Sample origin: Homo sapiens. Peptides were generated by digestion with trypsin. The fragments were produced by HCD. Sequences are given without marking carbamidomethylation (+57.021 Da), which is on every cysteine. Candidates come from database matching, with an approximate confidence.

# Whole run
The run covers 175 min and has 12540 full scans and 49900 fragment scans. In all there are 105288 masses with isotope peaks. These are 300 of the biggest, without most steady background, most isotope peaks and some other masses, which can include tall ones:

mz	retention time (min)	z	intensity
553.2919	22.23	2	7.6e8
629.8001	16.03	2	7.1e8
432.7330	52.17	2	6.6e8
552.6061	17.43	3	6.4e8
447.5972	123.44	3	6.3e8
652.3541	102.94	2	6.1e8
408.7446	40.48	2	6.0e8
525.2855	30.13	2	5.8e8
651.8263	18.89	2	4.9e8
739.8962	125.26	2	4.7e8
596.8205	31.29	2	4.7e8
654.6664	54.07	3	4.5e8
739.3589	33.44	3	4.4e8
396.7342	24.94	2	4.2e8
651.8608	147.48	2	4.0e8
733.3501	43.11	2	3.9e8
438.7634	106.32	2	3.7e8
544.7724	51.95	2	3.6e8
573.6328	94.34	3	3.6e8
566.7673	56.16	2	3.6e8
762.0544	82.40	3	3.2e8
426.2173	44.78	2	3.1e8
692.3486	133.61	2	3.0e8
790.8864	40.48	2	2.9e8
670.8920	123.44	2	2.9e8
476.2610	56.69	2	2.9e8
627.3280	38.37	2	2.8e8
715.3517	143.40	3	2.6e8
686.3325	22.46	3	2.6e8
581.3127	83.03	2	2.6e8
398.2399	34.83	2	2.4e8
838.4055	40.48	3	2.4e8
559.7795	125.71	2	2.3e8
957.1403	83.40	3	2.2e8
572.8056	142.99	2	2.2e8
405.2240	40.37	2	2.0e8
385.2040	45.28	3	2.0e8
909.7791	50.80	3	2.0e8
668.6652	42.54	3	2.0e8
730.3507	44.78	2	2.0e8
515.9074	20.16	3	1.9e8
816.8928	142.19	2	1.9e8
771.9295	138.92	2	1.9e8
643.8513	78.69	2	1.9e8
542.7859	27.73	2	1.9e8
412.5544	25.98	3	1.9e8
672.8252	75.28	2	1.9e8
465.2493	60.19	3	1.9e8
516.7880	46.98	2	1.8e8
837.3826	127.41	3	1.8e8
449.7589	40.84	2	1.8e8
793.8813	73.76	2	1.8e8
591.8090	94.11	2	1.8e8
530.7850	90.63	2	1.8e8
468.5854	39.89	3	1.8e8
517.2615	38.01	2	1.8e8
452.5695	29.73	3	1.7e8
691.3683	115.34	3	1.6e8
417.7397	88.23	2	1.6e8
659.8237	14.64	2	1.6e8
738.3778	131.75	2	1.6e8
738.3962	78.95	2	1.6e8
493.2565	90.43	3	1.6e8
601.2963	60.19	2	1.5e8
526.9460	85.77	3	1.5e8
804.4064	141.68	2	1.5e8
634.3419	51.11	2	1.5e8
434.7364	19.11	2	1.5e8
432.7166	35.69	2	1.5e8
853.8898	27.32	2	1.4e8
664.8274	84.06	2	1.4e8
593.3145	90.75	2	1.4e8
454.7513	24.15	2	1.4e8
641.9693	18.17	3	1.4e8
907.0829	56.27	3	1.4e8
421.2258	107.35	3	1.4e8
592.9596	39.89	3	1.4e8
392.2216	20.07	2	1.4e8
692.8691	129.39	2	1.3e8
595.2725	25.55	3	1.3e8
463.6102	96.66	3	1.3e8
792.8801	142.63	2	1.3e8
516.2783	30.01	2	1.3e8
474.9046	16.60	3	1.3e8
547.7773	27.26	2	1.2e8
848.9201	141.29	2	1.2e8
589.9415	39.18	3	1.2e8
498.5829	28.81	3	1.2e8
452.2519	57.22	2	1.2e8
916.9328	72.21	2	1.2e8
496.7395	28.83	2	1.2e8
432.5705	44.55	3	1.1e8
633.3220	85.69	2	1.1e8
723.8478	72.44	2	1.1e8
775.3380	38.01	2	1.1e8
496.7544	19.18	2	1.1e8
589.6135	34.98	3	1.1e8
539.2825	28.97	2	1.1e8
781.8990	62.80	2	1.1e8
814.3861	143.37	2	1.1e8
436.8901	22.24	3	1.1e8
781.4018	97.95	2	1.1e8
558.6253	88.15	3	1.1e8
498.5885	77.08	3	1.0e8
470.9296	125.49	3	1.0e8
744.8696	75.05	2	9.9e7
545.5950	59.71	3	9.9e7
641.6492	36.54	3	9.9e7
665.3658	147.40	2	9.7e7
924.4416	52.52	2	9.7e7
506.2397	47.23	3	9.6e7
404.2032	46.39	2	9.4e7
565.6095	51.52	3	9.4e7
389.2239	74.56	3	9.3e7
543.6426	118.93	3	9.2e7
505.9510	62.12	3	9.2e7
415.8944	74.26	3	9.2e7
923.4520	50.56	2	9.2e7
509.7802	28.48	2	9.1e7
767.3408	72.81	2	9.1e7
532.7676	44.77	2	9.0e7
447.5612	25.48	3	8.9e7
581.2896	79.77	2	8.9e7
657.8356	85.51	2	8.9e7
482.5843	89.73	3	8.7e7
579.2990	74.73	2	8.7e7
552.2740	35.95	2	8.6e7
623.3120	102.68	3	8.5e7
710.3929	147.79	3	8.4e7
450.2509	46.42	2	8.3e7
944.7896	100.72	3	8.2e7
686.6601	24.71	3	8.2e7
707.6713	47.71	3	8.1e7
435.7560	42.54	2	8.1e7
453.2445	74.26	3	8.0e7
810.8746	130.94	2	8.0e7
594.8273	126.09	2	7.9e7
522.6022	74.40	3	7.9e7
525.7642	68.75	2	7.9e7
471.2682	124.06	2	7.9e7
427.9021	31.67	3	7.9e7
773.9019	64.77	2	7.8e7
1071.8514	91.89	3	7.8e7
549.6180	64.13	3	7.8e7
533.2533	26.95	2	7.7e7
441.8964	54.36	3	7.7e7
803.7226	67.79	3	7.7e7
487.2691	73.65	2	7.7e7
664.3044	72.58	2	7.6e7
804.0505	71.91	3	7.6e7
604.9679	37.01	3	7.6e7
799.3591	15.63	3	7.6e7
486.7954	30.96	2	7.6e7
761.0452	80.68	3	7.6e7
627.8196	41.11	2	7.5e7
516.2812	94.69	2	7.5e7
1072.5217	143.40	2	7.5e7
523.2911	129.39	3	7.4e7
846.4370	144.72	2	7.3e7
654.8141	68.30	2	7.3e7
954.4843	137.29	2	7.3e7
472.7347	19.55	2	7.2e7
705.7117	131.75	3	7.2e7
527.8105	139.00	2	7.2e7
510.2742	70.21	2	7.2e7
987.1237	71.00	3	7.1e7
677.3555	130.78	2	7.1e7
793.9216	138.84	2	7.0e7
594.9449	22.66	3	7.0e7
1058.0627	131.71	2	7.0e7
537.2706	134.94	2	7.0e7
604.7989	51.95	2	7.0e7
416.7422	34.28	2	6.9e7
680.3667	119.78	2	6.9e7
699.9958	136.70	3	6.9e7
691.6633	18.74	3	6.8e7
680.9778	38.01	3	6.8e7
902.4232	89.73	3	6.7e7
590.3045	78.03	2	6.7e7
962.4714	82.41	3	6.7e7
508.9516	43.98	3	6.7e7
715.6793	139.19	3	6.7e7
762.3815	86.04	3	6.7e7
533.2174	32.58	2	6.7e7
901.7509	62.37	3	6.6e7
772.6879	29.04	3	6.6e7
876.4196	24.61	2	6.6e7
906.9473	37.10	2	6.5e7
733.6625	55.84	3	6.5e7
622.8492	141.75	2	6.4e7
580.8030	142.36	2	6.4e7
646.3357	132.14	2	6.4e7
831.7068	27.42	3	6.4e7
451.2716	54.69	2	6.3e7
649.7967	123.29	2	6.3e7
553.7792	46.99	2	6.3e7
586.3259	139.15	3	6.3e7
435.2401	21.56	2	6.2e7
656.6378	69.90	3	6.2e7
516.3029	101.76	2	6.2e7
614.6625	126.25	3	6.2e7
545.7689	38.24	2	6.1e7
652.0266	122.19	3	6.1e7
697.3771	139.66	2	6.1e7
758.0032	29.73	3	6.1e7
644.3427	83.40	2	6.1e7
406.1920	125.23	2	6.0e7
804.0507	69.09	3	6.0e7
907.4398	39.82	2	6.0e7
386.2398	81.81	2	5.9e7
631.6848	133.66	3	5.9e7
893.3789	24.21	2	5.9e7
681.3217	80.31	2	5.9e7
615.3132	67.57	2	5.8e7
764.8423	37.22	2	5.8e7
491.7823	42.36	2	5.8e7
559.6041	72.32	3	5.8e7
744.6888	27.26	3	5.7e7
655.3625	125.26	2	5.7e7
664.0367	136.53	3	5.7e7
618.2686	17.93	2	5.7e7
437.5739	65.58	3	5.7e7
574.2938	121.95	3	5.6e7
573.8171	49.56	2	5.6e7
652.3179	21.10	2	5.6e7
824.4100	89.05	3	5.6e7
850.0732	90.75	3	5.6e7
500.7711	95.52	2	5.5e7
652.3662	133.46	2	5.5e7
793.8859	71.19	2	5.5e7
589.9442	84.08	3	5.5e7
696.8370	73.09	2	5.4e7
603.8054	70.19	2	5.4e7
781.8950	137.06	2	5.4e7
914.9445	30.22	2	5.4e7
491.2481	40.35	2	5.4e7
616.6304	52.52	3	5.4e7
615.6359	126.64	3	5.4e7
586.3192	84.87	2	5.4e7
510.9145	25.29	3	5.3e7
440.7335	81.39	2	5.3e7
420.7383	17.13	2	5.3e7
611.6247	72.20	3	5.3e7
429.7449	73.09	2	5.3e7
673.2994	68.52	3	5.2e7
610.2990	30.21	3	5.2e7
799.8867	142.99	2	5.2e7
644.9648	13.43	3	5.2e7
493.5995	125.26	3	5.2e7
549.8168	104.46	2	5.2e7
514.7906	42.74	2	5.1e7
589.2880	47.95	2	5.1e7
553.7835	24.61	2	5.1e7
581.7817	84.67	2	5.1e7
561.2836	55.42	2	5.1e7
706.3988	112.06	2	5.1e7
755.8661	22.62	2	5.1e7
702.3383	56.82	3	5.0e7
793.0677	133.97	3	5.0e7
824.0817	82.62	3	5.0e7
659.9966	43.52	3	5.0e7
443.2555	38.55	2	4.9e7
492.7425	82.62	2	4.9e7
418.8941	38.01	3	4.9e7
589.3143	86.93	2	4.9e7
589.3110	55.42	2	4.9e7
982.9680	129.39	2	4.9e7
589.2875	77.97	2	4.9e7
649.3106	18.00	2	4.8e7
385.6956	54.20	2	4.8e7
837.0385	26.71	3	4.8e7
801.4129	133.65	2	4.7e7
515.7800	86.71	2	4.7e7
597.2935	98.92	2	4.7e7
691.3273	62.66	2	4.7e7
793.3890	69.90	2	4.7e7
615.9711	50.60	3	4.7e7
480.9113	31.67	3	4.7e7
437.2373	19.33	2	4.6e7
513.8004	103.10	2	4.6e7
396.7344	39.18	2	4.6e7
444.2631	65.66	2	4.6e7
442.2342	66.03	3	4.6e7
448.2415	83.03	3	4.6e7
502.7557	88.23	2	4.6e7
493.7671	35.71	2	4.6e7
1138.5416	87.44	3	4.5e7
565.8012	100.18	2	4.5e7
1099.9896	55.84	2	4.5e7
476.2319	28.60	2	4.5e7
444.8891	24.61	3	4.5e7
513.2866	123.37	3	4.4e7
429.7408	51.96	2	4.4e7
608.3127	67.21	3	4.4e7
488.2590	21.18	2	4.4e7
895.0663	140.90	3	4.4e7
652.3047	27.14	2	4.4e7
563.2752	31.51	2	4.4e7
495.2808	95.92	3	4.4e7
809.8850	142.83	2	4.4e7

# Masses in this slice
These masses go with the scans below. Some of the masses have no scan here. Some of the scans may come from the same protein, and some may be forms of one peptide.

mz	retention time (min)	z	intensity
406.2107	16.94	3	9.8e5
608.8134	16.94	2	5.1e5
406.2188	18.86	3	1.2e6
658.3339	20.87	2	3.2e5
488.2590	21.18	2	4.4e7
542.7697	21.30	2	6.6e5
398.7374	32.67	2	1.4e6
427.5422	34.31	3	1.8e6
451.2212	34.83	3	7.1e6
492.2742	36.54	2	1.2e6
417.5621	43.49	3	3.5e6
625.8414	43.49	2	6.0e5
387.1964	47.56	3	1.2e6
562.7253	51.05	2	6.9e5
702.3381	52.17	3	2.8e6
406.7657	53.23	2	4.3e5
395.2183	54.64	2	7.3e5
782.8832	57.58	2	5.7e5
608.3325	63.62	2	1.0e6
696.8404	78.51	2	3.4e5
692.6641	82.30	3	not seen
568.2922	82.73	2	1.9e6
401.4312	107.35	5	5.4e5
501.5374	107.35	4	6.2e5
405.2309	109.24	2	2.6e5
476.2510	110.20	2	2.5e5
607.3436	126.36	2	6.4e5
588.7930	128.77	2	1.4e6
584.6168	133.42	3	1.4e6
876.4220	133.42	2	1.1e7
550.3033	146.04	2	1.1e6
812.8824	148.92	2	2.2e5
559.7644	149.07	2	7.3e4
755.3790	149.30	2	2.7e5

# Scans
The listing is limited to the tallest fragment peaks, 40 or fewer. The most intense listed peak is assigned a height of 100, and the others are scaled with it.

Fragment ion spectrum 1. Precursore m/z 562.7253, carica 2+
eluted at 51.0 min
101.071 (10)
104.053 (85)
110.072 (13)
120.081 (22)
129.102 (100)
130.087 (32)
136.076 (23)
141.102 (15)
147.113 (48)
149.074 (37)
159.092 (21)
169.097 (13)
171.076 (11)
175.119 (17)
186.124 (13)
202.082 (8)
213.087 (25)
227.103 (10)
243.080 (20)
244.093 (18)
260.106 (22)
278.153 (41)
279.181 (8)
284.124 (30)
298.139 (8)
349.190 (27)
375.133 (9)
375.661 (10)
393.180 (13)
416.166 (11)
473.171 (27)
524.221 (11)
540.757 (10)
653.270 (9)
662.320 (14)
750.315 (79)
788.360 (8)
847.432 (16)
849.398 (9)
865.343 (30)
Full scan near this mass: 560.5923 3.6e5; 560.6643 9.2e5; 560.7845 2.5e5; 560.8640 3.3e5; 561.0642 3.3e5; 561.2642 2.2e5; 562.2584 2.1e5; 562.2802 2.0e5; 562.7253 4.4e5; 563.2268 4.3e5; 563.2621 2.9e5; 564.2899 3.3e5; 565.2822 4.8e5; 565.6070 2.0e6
Leading candidate: MQDPEMDMK
Probability: 99%
Ion assignments: 129.102 y1-H2O; 104.053 imm M; 750.315 y6; 147.113 y1; 278.153 y2; 130.087 y1-NH3; 865.343 y7; 473.171 internal-DPEM; 213.087 internal-DP; 260.106 b2; 243.080 b2-NH3; 244.093 internal-QD; 393.180 y3; 524.221 y4; 375.661 y6 2+; 227.103 internal-PE; 101.071 imm Q; 375.133 b3; 653.270 y5

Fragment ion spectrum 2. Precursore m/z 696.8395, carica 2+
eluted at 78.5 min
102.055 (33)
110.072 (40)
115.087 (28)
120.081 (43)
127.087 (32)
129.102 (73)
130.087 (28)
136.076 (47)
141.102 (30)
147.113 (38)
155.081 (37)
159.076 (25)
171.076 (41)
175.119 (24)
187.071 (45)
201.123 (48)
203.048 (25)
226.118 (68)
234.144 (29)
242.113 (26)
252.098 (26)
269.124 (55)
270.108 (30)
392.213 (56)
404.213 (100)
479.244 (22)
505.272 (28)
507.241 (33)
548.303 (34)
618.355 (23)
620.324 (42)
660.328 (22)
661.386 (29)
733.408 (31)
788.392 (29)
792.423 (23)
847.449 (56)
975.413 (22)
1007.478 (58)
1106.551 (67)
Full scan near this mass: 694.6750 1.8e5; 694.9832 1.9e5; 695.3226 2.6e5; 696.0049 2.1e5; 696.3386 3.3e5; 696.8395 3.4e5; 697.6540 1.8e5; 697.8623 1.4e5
Leading candidate: unidentified

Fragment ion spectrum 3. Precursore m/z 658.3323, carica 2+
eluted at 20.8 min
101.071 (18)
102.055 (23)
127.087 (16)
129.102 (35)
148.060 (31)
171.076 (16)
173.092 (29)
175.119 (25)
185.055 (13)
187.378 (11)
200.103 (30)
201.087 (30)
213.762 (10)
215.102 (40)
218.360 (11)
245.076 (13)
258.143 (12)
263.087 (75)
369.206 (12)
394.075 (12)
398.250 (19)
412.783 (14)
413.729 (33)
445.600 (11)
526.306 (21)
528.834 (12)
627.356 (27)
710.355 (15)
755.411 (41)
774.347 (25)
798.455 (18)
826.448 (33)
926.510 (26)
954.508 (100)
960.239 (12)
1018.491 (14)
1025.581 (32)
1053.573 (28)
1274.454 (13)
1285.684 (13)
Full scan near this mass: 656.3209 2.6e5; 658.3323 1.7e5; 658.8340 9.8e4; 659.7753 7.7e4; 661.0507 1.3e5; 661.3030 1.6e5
Leading candidate: RLQQTQAQVDE
Probability: 99%
Ion assignments: 954.508 b8; 263.087 y2; 755.411 b6; 215.102 internal-VD; 413.729 b7 2+; 826.448 b7; 1025.581 a9; 148.060 y1; 200.103 internal-QA; 1053.573 b9; 627.356 b5; 926.510 a8; 102.055 imm E; 526.306 b4; 398.250 b3; 101.071 imm Q; 798.455 a7; 245.076 y2-H2O; 369.206 b6-H2O 2+

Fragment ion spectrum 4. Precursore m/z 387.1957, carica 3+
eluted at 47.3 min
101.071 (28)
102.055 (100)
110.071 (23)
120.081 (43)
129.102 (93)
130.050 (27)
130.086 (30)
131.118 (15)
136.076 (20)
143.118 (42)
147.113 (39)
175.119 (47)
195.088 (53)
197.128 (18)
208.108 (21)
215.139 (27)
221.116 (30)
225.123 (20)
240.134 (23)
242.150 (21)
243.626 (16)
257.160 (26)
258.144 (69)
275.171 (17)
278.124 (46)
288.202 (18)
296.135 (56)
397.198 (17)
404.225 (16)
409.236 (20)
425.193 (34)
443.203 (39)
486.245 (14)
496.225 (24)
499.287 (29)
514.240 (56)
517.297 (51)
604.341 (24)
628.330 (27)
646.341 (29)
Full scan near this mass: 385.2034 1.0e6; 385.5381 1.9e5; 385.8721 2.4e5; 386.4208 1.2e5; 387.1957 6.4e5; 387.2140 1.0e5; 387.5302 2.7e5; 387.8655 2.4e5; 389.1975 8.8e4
Leading candidate: GHTFAEELQK
Probability: 99%
Ion assignments: 102.055 imm E; 129.102 y1-H2O; 258.144 y2-NH3; 514.240 b5; 296.135 b3; 195.088 b2; 517.297 y4; 278.124 b3-H2O; 120.081 imm F; 443.203 b4; 147.113 y1; 425.193 b4-H2O; 130.086 y1-NH3; 499.287 y4-H2O; 646.341 y5; 101.071 imm Q; 628.330 y5-H2O; 257.160 y2-H2O; 496.225 b5-H2O; 110.071 imm H; 242.150 internal-LQ; 275.171 y2; 486.245 a5

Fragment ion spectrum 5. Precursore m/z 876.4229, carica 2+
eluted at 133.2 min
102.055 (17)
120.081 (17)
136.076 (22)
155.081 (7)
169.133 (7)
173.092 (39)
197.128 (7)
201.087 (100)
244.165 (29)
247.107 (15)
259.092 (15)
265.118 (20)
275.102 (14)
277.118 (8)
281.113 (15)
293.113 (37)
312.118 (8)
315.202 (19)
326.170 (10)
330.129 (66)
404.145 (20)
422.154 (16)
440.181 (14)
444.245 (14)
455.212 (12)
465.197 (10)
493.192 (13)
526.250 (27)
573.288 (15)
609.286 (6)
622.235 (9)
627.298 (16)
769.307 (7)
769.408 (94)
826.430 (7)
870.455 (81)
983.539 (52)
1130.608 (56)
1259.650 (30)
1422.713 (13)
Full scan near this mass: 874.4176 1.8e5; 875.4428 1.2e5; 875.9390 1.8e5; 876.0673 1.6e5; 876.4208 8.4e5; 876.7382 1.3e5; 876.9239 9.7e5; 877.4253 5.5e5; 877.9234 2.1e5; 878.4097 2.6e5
Leading candidate: AEEYEFLTPVEEAPK
Probability: 99%
Ion assignments: 201.087 b2; 769.408 y7; 870.455 y8; 330.129 b3; 1130.608 y10; 983.539 y9; 173.092 a2; 293.113 internal-EY; 1259.650 y11; 244.165 y2; 526.250 internal-PVEEA; 136.076 imm Y; 265.118 internal-EY-CO; 404.145 internal-EEY-H2O; 315.202 y3; 120.081 imm F; 102.055 imm E; 422.154 internal-EEY; 259.092 internal-EE; 573.288 y5; 275.102 internal-EY-H2O; 444.245 y4; 440.181 internal-YEF; 1422.713 y12; 493.192 b4; 455.212 internal-PVEE; 326.170 internal-PVE; 465.197 a4; 622.235 b5; 312.118 b3-H2O; 277.118 internal-EF; 197.128 internal-PV; 169.133 internal-PV-CO; 769.307 b6

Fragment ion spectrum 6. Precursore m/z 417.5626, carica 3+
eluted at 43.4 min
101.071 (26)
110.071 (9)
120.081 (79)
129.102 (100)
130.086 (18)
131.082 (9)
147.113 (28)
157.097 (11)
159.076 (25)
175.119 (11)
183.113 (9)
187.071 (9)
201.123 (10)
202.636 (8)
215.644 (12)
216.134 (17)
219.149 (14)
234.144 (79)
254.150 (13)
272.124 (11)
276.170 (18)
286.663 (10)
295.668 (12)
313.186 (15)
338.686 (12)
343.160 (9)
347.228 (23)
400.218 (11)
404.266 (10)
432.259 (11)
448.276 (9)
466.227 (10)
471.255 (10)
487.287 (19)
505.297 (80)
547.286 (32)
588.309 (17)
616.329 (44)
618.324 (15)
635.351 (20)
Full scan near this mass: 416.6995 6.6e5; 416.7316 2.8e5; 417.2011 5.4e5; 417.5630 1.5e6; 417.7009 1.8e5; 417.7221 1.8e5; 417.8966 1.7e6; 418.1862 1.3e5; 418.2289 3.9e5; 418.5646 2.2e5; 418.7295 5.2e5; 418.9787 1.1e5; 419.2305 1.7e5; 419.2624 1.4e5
Leading candidate: FKGVDAQGTLSK
Probability: 99%
Ion assignments: 129.102 y1-H2O; 505.297 y5; 234.144 y2; 120.081 imm F; 616.329 y6-NH3; 547.286 b5; 147.113 y1; 101.071 imm Q; 159.076 internal-GT; 347.228 y3; 487.287 y5-H2O; 276.170 b2; 130.086 y1-NH3; 216.134 y2-H2O; 618.324 b6; 400.218 internal-KGVD; 157.097 internal-GV; 432.259 b4; 272.124 internal-GVD; 201.123 internal-LS; 404.266 a4; 131.082 internal-GT-CO; 183.113 internal-LS-H2O; 448.276 y4; 187.071 internal-DA; 343.160 internal-GVDA

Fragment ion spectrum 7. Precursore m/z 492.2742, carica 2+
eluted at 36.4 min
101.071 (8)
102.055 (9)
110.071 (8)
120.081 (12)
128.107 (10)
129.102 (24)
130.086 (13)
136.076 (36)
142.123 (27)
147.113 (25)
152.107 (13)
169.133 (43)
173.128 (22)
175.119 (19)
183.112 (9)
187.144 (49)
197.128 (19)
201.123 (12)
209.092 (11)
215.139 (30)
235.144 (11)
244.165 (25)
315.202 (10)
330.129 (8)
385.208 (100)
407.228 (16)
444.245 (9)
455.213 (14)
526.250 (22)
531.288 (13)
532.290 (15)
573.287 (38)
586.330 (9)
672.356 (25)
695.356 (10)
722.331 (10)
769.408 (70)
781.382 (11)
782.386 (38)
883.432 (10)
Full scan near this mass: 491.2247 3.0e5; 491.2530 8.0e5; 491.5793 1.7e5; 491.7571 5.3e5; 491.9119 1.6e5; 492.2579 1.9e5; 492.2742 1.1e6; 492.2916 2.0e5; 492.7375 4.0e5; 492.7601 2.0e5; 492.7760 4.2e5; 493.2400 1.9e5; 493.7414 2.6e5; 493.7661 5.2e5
Against scan 5, the neutral mass is about 768.30 Da lighter. Recurring here: that scan's y2, y3, y4, y5 and y7.
Leading candidate: LTPVEEAPK
Probability: 99%
Ion assignments: 385.208 y7 2+; 769.408 y7; 187.144 a2; 573.287 y5; 215.139 b2; 147.113 y1; 672.356 y6; 244.165 y2; 129.102 y1-H2O; 526.250 internal-PVEEA; 197.128 b2-H2O; 455.213 internal-PVEE; 130.086 y1-NH3; 315.202 y3; 102.055 imm E; 444.245 y4; 330.129 internal-EEA

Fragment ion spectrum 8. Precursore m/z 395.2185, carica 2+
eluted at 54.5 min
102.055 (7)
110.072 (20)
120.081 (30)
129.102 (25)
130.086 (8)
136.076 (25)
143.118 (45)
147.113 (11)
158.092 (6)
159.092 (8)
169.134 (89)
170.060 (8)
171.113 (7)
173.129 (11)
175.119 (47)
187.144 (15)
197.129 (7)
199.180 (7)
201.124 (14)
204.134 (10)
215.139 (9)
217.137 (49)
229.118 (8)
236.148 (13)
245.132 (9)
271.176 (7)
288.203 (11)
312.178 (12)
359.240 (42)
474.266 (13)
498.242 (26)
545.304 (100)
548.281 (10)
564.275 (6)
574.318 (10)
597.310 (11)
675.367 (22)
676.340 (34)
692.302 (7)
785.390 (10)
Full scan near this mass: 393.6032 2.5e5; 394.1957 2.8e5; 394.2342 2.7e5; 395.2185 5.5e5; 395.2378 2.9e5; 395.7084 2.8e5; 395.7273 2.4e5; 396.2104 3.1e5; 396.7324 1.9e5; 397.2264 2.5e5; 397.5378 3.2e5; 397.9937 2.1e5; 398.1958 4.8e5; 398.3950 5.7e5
Leading candidate: LMADALR
Probability: 99%
Ion assignments: 545.304 y5; 217.137 a2; 175.119 y1; 359.240 y3; 676.340 y6; 474.266 y4; 288.203 y2; 597.310 b6-H2O; 245.132 b2; 271.176 y2-NH3; 158.092 y1-NH3

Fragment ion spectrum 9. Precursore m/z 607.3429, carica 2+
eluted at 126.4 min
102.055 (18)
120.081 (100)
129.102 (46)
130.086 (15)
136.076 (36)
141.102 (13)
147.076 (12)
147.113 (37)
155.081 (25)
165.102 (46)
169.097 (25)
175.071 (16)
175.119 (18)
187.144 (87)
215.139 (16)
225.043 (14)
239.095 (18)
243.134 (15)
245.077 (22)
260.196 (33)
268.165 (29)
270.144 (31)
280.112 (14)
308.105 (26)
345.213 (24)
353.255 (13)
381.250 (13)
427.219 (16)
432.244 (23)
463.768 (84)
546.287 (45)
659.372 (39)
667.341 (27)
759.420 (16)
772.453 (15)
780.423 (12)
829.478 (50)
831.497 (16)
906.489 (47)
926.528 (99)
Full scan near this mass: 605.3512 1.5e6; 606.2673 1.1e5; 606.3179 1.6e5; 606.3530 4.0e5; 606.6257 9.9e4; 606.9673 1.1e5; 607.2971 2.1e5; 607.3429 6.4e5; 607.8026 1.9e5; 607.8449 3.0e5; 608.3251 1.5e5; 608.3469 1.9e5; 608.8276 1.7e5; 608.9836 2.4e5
Leading candidate: SSLPGLIGNDIK
Probability: 99%
Ion assignments: 926.528 y9; 463.768 y9 2+; 829.478 y8; 129.102 y1-H2O; 546.287 y5; 659.372 y6; 147.113 y1; 260.196 y2; 270.144 b3-H2O; 268.165 internal-LPG; 175.071 b2; 772.453 y7; 130.086 y1-NH3; 381.250 internal-LPGL; 147.076 a2

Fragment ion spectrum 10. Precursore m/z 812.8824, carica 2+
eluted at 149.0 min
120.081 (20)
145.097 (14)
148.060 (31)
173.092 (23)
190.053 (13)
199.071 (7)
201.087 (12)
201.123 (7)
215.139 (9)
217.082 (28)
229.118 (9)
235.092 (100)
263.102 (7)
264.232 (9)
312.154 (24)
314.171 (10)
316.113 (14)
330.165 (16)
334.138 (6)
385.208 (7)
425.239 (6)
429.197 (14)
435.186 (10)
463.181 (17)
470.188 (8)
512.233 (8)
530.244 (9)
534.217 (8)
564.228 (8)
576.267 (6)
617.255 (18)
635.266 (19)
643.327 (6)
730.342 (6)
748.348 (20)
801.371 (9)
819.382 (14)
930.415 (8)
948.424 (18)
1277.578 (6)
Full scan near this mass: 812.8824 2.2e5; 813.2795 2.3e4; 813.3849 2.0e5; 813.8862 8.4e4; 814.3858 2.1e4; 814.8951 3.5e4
Leading candidate: TAFDEAIAELDTLSE
Probability: 99%
Ion assignments: 235.092 y2; 148.060 y1; 217.082 y2-H2O; 173.092 b2; 120.081 imm F; 748.348 b7; 635.266 b6; 617.255 b6-H2O; 948.424 b9; 463.181 internal-AFDE; 330.165 y3-H2O; 819.382 b8; 145.097 a2; 316.113 internal-DEA; 429.197 internal-DEAI; 201.087 internal-EA; 314.171 internal-EAI; 435.186 b4; 215.139 internal-TL; 801.371 b8-H2O; 229.118 internal-LD; 930.415 b9-H2O; 564.228 b5; 263.102 internal-FD; 201.123 internal-LS; 385.208 internal-EAIA; 334.138 internal-AFD; 1277.578 b12; 730.342 b7-H2O

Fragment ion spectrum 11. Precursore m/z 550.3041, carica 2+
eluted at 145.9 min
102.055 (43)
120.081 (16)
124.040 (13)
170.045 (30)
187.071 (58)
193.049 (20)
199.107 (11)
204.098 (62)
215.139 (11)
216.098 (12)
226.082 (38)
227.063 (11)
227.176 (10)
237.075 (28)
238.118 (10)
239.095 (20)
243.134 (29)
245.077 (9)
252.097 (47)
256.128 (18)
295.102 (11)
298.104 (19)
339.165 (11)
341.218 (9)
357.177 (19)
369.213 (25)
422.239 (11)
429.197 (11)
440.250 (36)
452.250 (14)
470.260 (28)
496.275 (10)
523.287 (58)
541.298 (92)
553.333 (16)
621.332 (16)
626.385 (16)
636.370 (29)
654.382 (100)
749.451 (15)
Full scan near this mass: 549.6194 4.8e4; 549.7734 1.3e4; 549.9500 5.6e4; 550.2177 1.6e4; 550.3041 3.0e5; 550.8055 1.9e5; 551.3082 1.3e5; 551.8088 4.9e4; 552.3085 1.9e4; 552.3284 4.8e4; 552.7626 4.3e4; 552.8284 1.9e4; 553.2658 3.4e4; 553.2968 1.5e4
Leading candidate: TPSALAILENA
Probability: 99%
Ion assignments: 654.382 b7; 541.298 b6; 204.098 y2; 187.071 y2-NH3; 523.287 b6-H2O; 102.055 imm E; 440.250 internal-PSALA; 243.134 internal-LE; 636.370 b7-H2O; 470.260 b5; 369.213 internal-PSAL; 357.177 b4; 256.128 internal-PSA; 626.385 a7; 553.333 internal-PSALAI; 749.451 b8-H2O; 452.250 b5-H2O; 339.165 b4-H2O; 199.107 b2; 429.197 y4-NH3; 215.139 internal-LE-CO; 227.176 internal-IL; 238.118 internal-PSA-H2O

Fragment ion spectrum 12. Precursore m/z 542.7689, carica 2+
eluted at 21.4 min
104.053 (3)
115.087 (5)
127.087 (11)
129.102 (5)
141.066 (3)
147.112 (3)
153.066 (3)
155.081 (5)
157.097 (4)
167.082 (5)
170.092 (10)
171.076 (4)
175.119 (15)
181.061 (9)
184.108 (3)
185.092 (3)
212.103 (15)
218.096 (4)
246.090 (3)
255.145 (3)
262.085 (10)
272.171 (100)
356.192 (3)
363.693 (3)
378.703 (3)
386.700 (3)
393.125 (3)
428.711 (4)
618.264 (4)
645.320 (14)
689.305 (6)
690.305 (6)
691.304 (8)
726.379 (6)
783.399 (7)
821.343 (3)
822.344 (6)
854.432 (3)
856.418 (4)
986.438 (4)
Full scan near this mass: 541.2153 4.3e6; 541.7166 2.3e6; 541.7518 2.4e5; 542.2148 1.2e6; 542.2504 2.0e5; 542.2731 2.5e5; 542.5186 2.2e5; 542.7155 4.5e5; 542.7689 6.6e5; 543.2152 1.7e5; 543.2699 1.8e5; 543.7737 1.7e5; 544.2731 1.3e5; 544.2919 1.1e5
Leading candidate: IDPNPADSQK
Probability: 60%
Could also be: anything else, probability 40%
Ion assignments: 645.320 y6; 129.102 y1-H2O; 428.711 y8 2+; 856.418 y8; 147.112 y1

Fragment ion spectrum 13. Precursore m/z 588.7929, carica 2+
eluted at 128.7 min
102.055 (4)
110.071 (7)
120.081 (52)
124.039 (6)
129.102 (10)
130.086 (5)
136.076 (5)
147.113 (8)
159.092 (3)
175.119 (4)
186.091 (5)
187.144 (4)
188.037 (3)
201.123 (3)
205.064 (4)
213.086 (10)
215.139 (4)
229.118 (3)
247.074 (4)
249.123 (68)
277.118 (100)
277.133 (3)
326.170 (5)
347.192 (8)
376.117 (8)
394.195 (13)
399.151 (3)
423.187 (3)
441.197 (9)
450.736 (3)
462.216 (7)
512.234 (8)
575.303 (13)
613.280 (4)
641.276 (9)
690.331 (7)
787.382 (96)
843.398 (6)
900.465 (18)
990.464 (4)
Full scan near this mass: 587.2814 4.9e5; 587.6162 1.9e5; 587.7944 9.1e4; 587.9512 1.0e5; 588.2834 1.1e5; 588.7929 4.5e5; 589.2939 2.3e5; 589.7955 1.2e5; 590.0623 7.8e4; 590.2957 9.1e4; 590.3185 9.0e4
Leading candidate: FEIPDIDAEK
Probability: 99%
Ion assignments: 277.118 b2; 787.382 y7; 249.123 a2; 120.081 imm F; 900.465 y8; 575.303 y5; 394.195 y7 2+; 129.102 y1-H2O; 213.086 internal-PD; 441.197 internal-PDID; 641.276 internal-PDIDAE; 347.192 y3; 512.234 internal-PDIDA; 147.113 y1; 462.216 y4; 690.331 y6; 326.170 internal-IPD; 130.086 y1-NH3; 102.055 imm E; 450.736 y8 2+; 201.123 internal-DI-CO; 229.118 internal-DI

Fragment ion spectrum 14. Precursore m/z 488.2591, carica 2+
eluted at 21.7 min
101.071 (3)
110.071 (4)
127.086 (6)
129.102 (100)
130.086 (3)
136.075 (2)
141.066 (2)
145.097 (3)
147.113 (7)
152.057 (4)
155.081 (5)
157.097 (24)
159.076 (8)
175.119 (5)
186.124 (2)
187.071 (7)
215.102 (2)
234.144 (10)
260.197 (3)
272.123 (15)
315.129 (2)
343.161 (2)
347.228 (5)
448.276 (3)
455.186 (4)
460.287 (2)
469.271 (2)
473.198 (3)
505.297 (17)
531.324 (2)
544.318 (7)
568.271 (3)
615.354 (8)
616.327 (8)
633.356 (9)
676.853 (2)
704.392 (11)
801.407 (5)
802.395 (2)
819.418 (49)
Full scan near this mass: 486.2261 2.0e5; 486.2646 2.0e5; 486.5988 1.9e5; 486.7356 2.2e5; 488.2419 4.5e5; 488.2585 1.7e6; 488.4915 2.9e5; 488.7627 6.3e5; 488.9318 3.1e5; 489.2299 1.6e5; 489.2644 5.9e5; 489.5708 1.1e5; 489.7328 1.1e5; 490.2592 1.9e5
Relative to scan 6, this peptide measures about 275.16 Da lighter. Shared peaks include that scan's y1, y2, y3, y4 and y5. Shifted by that mass: that scan's b4 to 157.097 (b2 here), b5 to 272.123 (b3 here), b6 to 343.161 (b4 here).
Leading candidate: GVDAQGTLSK
Probability: 99%
Ion assignments: 129.102 a2; 819.418 y8; 157.097 b2; 505.297 y5; 272.123 b3; 704.392 y7; 234.144 y2; 633.356 y6; 616.327 y6-NH3; 159.076 internal-GT; 187.071 internal-DA; 147.113 y1; 347.228 y3; 801.407 y8-H2O; 130.086 y1-NH3; 101.071 imm Q; 448.276 y4; 343.161 b4; 802.395 y8-NH3; 141.066 internal-GT-H2O; 315.129 internal-DAQ; 215.102 internal-VD

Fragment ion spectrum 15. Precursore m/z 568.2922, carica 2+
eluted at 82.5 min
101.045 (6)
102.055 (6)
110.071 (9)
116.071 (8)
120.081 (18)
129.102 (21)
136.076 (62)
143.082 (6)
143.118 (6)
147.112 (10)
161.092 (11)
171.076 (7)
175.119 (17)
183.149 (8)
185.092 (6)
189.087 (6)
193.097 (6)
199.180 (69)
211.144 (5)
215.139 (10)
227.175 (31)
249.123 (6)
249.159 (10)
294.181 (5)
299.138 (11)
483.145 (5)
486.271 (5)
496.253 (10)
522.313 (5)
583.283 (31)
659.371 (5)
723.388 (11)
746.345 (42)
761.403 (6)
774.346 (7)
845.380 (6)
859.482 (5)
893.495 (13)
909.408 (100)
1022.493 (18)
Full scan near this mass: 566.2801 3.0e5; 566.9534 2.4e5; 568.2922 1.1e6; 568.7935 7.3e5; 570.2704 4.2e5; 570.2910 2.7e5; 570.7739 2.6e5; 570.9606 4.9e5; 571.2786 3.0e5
Leading candidate: ILYYSGYTR
Probability: 99%
Ion assignments: 909.408 y7; 199.180 a2; 136.076 imm Y; 746.345 y6; 227.175 b2; 583.283 y5; 1022.493 y8; 175.119 y1; 496.253 y4

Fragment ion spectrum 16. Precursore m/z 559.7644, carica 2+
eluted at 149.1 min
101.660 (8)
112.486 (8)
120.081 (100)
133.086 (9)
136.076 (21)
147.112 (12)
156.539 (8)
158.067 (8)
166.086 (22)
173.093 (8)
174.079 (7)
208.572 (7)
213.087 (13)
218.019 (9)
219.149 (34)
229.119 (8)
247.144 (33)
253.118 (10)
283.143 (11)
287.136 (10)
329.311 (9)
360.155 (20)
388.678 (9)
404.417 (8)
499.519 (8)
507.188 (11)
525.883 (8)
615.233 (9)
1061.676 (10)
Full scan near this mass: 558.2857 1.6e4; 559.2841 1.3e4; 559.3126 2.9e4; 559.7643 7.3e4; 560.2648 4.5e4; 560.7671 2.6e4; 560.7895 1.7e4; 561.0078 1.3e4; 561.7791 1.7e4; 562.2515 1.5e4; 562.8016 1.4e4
Leading candidate: unassigned

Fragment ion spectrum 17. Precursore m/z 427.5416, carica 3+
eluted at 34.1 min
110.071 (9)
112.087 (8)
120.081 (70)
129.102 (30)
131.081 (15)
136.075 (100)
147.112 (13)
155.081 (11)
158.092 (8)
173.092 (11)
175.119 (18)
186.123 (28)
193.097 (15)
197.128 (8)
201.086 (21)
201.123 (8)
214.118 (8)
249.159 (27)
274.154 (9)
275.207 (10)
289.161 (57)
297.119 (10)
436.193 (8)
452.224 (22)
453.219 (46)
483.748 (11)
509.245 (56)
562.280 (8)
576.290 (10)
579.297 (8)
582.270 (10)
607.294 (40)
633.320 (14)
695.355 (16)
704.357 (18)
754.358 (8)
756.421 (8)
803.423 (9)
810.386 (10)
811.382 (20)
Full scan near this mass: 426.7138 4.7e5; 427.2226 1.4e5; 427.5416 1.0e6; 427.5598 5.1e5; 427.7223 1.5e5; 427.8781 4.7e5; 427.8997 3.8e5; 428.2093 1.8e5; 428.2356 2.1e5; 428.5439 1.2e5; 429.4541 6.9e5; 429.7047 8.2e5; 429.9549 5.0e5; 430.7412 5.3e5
Leading candidate: EGQRPGFGYGGR
Probability: 99%
Ion assignments: 136.075 imm Y; 120.081 imm F; 289.161 y3; 509.245 y5; 453.219 b4-H2O; 607.294 b6-H2O; 452.224 y4; 811.382 b8-H2O; 175.119 y1; 155.081 internal-PG; 483.748 y9 2+; 576.290 y11 2+; 810.386 y8; 297.119 b3-H2O; 112.087 imm R-NH3; 754.358 b7-H2O; 158.092 y1-NH3

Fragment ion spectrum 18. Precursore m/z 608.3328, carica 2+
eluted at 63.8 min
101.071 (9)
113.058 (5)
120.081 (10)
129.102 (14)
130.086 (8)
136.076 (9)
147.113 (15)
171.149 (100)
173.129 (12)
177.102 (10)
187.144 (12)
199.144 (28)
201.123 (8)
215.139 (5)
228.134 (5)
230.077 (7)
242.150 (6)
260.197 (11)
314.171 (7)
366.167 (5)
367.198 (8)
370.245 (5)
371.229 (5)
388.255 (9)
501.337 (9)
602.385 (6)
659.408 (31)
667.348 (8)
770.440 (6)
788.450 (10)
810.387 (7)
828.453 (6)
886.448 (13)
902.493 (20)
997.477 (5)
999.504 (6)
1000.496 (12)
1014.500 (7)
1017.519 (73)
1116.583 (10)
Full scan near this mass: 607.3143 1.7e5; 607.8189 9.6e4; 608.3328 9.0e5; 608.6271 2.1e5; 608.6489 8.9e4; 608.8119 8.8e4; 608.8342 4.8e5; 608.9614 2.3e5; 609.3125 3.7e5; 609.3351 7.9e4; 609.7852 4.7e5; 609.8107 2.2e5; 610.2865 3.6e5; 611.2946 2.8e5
Leading candidate: VVDNEGTLQLK
Probability: 99%
Ion assignments: 171.149 a2; 1017.519 y9; 659.408 y6; 199.144 b2; 902.493 y8; 147.113 y1; 129.102 y1-H2O; 1000.496 y9-NH3; 187.144 internal-TL-CO; 260.197 y2; 788.450 y7; 1116.583 y10; 388.255 y3; 101.071 imm Q; 501.337 y4; 130.086 y1-NH3; 314.171 b3; 230.077 internal-DN; 242.150 internal-LQ; 999.504 y9-H2O; 770.440 y7-H2O; 602.385 y5; 215.139 internal-TL; 370.245 y3-H2O; 371.229 y3-NH3

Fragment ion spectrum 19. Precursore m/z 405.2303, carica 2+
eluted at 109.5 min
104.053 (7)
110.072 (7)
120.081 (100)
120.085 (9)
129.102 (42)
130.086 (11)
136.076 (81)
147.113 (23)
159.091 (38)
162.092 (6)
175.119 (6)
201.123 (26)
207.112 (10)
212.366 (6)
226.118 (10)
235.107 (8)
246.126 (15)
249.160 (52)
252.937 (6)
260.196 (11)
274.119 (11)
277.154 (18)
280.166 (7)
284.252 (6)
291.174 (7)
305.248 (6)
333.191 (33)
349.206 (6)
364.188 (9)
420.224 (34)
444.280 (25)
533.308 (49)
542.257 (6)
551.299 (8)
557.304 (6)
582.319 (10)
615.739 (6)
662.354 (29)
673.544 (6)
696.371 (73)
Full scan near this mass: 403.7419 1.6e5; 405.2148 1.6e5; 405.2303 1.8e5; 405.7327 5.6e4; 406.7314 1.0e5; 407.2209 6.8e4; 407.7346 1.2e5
Leading candidate: IYLSSAR
Probability: 99%
Ion assignments: 136.076 imm Y; 696.371 y6; 249.160 a2; 533.308 y5; 420.224 y4; 333.191 y3; 201.123 internal-LS; 277.154 b2; 364.188 internal-YLS; 175.119 y1

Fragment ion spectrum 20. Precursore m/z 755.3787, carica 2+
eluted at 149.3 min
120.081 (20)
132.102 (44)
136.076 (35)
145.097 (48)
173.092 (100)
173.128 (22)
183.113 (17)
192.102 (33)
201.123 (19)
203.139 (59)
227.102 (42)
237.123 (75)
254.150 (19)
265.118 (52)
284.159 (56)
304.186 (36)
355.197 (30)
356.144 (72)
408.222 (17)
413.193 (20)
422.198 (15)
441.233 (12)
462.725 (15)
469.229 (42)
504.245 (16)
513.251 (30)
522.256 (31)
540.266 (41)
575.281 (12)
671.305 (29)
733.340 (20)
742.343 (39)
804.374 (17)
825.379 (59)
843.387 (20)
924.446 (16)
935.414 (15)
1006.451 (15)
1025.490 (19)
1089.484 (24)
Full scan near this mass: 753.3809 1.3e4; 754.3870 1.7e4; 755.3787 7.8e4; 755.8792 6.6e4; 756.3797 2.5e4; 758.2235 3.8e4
Leading candidate: YTPEEIAMATVTAL
Probability: 99%
Ion assignments: 237.123 a2; 356.144 internal-PEE; 203.139 y2; 265.118 b2; 132.102 y1; 469.229 internal-PEEI; 540.266 internal-PEEIA; 304.186 y3; 136.076 imm Y; 671.305 internal-PEEIAM; 1089.484 b10-H2O; 733.340 b6; 804.374 b7; 1006.451 b9; 935.414 b8

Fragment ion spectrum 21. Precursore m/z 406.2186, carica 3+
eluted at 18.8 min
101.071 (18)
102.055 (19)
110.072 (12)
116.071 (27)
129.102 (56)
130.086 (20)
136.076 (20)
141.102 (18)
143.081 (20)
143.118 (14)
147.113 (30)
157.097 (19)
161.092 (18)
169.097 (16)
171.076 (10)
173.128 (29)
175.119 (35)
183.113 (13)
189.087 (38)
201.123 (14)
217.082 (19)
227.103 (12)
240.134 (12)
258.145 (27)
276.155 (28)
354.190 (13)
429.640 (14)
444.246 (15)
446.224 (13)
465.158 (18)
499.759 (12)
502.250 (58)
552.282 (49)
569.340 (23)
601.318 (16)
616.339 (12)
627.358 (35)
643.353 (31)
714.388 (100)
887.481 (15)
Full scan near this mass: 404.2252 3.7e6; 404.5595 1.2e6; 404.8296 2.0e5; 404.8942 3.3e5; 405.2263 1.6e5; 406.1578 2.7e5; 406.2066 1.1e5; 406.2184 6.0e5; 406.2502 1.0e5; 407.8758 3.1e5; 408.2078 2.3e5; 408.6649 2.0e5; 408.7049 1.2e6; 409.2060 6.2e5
Leading candidate: SIEASLDVSAPK
Probability: 60%
Could also be: anything else, probability 40%
Ion assignments: 129.102 y1-H2O; 147.113 y1; 173.128 a2; 130.086 y1-NH3; 102.055 imm E; 601.318 b6; 444.246 y9 2+; 887.481 y9; 201.123 b2; 183.113 b2-H2O; 499.759 y10-H2O 2+

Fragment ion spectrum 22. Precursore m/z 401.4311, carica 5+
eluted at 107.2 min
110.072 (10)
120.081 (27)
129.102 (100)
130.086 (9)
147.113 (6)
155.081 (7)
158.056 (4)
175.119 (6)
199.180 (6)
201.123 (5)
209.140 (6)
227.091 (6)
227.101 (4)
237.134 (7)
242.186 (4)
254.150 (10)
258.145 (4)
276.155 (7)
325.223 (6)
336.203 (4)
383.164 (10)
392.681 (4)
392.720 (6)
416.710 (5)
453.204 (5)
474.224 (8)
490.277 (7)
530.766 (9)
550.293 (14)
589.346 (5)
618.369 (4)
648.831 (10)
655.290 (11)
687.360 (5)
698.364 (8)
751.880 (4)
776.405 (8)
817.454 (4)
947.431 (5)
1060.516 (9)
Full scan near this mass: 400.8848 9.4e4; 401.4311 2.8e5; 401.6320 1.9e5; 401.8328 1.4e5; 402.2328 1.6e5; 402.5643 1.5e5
Leading candidate: ILKPGVVHVIDVDRGEEK
Probability: 99%
Ion assignments: 129.102 y1-H2O; 550.293 y15 3+; 110.072 imm H; 254.150 internal-PGV; 648.831 y11 2+; 130.086 y1-NH3; 530.766 y9 2+; 1060.516 y9; 698.364 y12 2+; 776.405 y14 2+; 474.224 y8 2+; 490.277 internal-PGVVH; 276.155 y2; 147.113 y1; 199.180 a2; 416.710 y7 2+; 589.346 internal-PGVVHV; 258.145 y2-H2O; 336.203 internal-VVH

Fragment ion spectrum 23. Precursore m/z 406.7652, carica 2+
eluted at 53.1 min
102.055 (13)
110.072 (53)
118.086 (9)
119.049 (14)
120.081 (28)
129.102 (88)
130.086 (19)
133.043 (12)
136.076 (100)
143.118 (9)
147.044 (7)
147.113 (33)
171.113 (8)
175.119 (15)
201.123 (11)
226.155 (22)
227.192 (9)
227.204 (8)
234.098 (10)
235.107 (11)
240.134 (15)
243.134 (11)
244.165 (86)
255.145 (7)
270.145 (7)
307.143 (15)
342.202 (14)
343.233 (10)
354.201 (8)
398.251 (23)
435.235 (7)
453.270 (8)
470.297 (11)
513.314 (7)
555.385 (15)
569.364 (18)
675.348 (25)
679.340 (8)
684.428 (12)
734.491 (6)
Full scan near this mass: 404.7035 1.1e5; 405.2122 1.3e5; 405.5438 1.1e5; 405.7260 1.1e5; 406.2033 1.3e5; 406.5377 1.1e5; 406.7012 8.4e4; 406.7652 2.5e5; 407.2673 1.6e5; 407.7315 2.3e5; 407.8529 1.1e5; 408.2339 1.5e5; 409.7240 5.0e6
Leading candidate: LDLKVPK
Probability: 90%
Ion assignments: 129.102 y1-H2O; 244.165 y2; 147.113 y1; 398.251 parent-NH3 2+; 226.155 y2-H2O; 130.086 y1-NH3; 569.364 b5; 342.202 b3; 470.297 b4; 201.123 a2; 343.233 y3; 453.270 b4-NH3

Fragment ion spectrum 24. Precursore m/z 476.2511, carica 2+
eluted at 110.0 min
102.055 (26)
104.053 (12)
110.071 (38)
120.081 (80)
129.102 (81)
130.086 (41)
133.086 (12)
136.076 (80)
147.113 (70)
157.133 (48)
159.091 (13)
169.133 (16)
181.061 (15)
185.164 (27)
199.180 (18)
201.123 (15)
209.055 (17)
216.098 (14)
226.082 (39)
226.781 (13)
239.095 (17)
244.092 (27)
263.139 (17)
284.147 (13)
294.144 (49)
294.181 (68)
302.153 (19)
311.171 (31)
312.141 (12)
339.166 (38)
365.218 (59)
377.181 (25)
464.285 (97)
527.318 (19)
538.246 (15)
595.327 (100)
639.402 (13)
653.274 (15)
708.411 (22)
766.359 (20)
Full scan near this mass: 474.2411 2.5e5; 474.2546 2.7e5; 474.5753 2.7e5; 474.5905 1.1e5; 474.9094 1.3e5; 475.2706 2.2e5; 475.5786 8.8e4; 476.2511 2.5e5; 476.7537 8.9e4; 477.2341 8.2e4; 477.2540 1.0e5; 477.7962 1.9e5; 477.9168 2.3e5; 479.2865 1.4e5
Leading candidate: ENIMVAFK
Probability: 99%
Ion assignments: 595.327 y5; 464.285 y4; 129.102 y1-H2O; 120.081 imm F; 147.113 y1; 294.181 y2; 365.218 y3; 130.086 y1-NH3; 226.082 b2-H2O; 339.166 b3-H2O; 244.092 b2; 102.055 a1; 708.411 y6; 302.153 internal-MVA; 216.098 a2; 104.053 imm M

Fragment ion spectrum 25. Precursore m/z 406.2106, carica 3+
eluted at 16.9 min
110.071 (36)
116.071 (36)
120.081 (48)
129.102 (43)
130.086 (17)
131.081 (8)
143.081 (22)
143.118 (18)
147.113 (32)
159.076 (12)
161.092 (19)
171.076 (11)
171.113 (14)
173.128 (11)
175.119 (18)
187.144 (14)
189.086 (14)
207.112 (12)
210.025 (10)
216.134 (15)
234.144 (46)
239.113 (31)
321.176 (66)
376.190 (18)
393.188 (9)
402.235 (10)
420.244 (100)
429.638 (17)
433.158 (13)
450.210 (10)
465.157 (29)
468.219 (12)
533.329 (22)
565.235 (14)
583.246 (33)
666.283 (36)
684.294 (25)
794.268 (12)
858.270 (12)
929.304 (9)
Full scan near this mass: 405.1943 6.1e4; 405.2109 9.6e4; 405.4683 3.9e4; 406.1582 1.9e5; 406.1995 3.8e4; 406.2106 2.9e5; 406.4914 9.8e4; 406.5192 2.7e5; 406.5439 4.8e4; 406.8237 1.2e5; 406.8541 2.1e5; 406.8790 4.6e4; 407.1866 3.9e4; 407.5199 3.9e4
Leading candidate: HTATGDTIVSSK
Probability: 99%
Ion assignments: 420.244 y4; 321.176 y3; 234.144 y2; 129.102 y1-H2O; 110.071 imm H; 666.283 b7-H2O; 583.246 b6; 147.113 y1; 239.113 b2; 684.294 b7; 533.329 y5; 161.092 y3 2+; 130.086 y1-NH3; 216.134 y2-H2O; 565.235 b6-H2O; 159.076 internal-TG; 468.219 b5; 402.235 y4-H2O; 450.210 b5-H2O; 393.188 b4-H2O; 131.081 internal-TG-CO

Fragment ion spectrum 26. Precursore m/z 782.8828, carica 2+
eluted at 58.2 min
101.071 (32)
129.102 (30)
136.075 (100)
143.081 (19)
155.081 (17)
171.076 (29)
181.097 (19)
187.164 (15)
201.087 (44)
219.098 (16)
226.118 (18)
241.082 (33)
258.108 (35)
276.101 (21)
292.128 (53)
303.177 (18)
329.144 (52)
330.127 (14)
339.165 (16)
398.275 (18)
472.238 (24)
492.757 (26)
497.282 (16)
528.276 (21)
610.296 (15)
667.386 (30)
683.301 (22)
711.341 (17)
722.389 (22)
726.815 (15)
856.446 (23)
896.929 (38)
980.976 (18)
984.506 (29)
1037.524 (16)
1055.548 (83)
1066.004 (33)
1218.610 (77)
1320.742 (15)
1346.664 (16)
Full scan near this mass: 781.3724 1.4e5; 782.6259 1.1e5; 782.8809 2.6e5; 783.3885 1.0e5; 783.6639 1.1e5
Leading candidate: KGIVDQSQQAYQEA
Probability: 90%
Ion assignments: 136.075 imm Y; 1055.548 b10; 1218.610 b11; 292.128 internal-YQ; 329.144 y3-H2O; 201.087 y2-H2O; 258.108 internal-QE; 101.071 imm Q; 984.506 b9; 492.757 b9 2+; 856.446 b8; 528.276 b10 2+; 398.275 b4; 1346.664 b12; 1037.524 b10-H2O; 219.098 y2; 330.127 y3-NH3

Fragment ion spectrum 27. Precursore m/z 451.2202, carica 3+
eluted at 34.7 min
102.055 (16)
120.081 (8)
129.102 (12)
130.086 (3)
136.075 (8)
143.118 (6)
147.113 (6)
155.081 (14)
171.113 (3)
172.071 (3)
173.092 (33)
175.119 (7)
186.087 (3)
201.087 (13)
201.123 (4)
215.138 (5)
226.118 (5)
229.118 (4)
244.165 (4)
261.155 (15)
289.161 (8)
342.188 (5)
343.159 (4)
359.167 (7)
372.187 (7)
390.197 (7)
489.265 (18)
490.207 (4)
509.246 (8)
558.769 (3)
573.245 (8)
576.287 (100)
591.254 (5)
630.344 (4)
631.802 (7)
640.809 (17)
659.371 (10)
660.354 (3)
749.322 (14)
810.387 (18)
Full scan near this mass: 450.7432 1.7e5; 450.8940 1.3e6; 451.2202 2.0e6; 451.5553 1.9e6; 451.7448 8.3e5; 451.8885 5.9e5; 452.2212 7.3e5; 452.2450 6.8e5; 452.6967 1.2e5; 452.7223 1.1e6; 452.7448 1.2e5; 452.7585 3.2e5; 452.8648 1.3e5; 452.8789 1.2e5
Compared with scan 17, this peptide measures about 71.04 Da heavier. The peaks in common include that scan's y1, y3, y5, y8 and y11 2+.
Leading candidate: AEGQRPGFGYGGR
Probability: 99%
Ion assignments: 576.287 y11 2+; 173.092 a2; 810.387 y8; 640.809 y12 2+; 102.055 imm E; 155.081 internal-PG; 201.087 b2; 136.075 imm Y; 120.081 imm F; 289.161 y3; 509.246 y5; 631.802 y12-H2O 2+; 175.119 y1; 342.188 internal-GQR; 186.087 internal-GQ

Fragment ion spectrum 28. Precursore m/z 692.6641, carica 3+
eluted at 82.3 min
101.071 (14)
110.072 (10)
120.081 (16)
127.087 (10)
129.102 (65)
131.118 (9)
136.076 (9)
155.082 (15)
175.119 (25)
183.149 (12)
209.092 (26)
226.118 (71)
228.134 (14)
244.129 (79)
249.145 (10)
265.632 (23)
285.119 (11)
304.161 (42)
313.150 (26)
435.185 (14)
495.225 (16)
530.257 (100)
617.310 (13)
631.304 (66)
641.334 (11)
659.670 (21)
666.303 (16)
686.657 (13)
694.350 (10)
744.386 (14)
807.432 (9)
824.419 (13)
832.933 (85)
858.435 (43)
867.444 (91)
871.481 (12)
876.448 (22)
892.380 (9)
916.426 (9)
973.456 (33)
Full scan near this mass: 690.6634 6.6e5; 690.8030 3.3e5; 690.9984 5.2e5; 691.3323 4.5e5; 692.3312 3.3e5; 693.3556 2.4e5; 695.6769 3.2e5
Leading candidate: no confident match

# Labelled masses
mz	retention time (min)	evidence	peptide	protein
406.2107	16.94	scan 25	HTATGDTIVSSK	GFM2
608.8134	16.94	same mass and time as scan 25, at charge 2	HTATGDTIVSSK	GFM2
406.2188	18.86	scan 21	SIEASLDVSAPK (uncertain)	AHNAK2, if the peptide is right
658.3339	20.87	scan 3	RLQQTQAQVDE	VAMP2
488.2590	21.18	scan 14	GVDAQGTLSK	MBP
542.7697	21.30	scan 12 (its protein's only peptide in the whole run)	IDPNPADSQK (uncertain)	TIPRL, if the peptide is right (rests on one peptide)
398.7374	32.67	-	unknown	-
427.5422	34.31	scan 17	EGQRPGFGYGGR	MBP
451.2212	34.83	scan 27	AEGQRPGFGYGGR	MBP
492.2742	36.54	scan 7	LTPVEEAPK	ARHGDIA (or a close relative)
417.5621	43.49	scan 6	FKGVDAQGTLSK	MBP
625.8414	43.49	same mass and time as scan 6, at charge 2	FKGVDAQGTLSK	MBP
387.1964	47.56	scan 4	GHTFAEELQK	MMAB
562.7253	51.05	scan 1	MQDPEMDMK	NDUFS8
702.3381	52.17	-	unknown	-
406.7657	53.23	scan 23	LDLKVPK	AHNAK2
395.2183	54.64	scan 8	LMADALR	ITPKA
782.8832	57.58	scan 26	KGIVDQSQQAYQEA	YWHAZ
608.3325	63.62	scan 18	VVDNEGTLQLK	WDR13
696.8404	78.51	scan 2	unknown	-
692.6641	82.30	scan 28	unknown	-
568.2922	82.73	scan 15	ILYYSGYTR	GFM2
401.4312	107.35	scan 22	ILKPGVVHVIDVDRGEEK	AQP4
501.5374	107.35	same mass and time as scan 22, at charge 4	ILKPGVVHVIDVDRGEEK	AQP4
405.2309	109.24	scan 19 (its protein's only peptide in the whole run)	IYLSSAR	MAP3K1 (rests on one peptide)
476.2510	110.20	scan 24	ENIMVAFK	AQP4
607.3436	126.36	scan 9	SSLPGLIGNDIK	GFM2
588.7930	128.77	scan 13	FEIPDIDAEK	NDUFAB1
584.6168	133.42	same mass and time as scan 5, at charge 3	AEEYEFLTPVEEAPK	ARHGDIA
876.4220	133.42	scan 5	AEEYEFLTPVEEAPK	ARHGDIA
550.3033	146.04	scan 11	TPSALAILENA	ALDOC
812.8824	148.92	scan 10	TAFDEAIAELDTLSE	YWHAZ
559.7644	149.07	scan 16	unknown	-
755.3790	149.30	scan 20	YTPEEIAMATVTAL	ALDOC

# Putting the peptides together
- Scans 5 and 7: 2 peptides of Rho GDP-dissociation inhibitor 1 (ARHGDIA, P52565). These scans cover residues 153-167 of its 204 residues. 1 of the peptides could also come from a close relative.
- Scans 6, 14, 17 and 27: 4 peptides of Myelin basic protein (MBP, P02686). These scans cover residues 252-264 and 275-286 of its 304 residues.
- Scans 9, 15 and 25: 3 peptides of Ribosome-releasing factor 2, mitochondrial (GFM2, Q969S9). These scans cover residues 46-57, 90-98 and 440-451 of its 779 residues.
- Scans 10 and 26: 2 peptides of 14-3-3 protein zeta/delta (YWHAZ, P63104). These scans cover residues 139-152 and 194-208 of its 245 residues.
- Scans 11 and 20: 2 peptides of Fructose-bisphosphate aldolase C (ALDOC, P09972). These scans cover residues 158-168 and 244-257 of its 364 residues.
- Scans 22 and 24: 2 peptides of Aquaporin-4 (AQP4, P55087). These scans cover residues 20-27 and 293-310 of its 323 residues.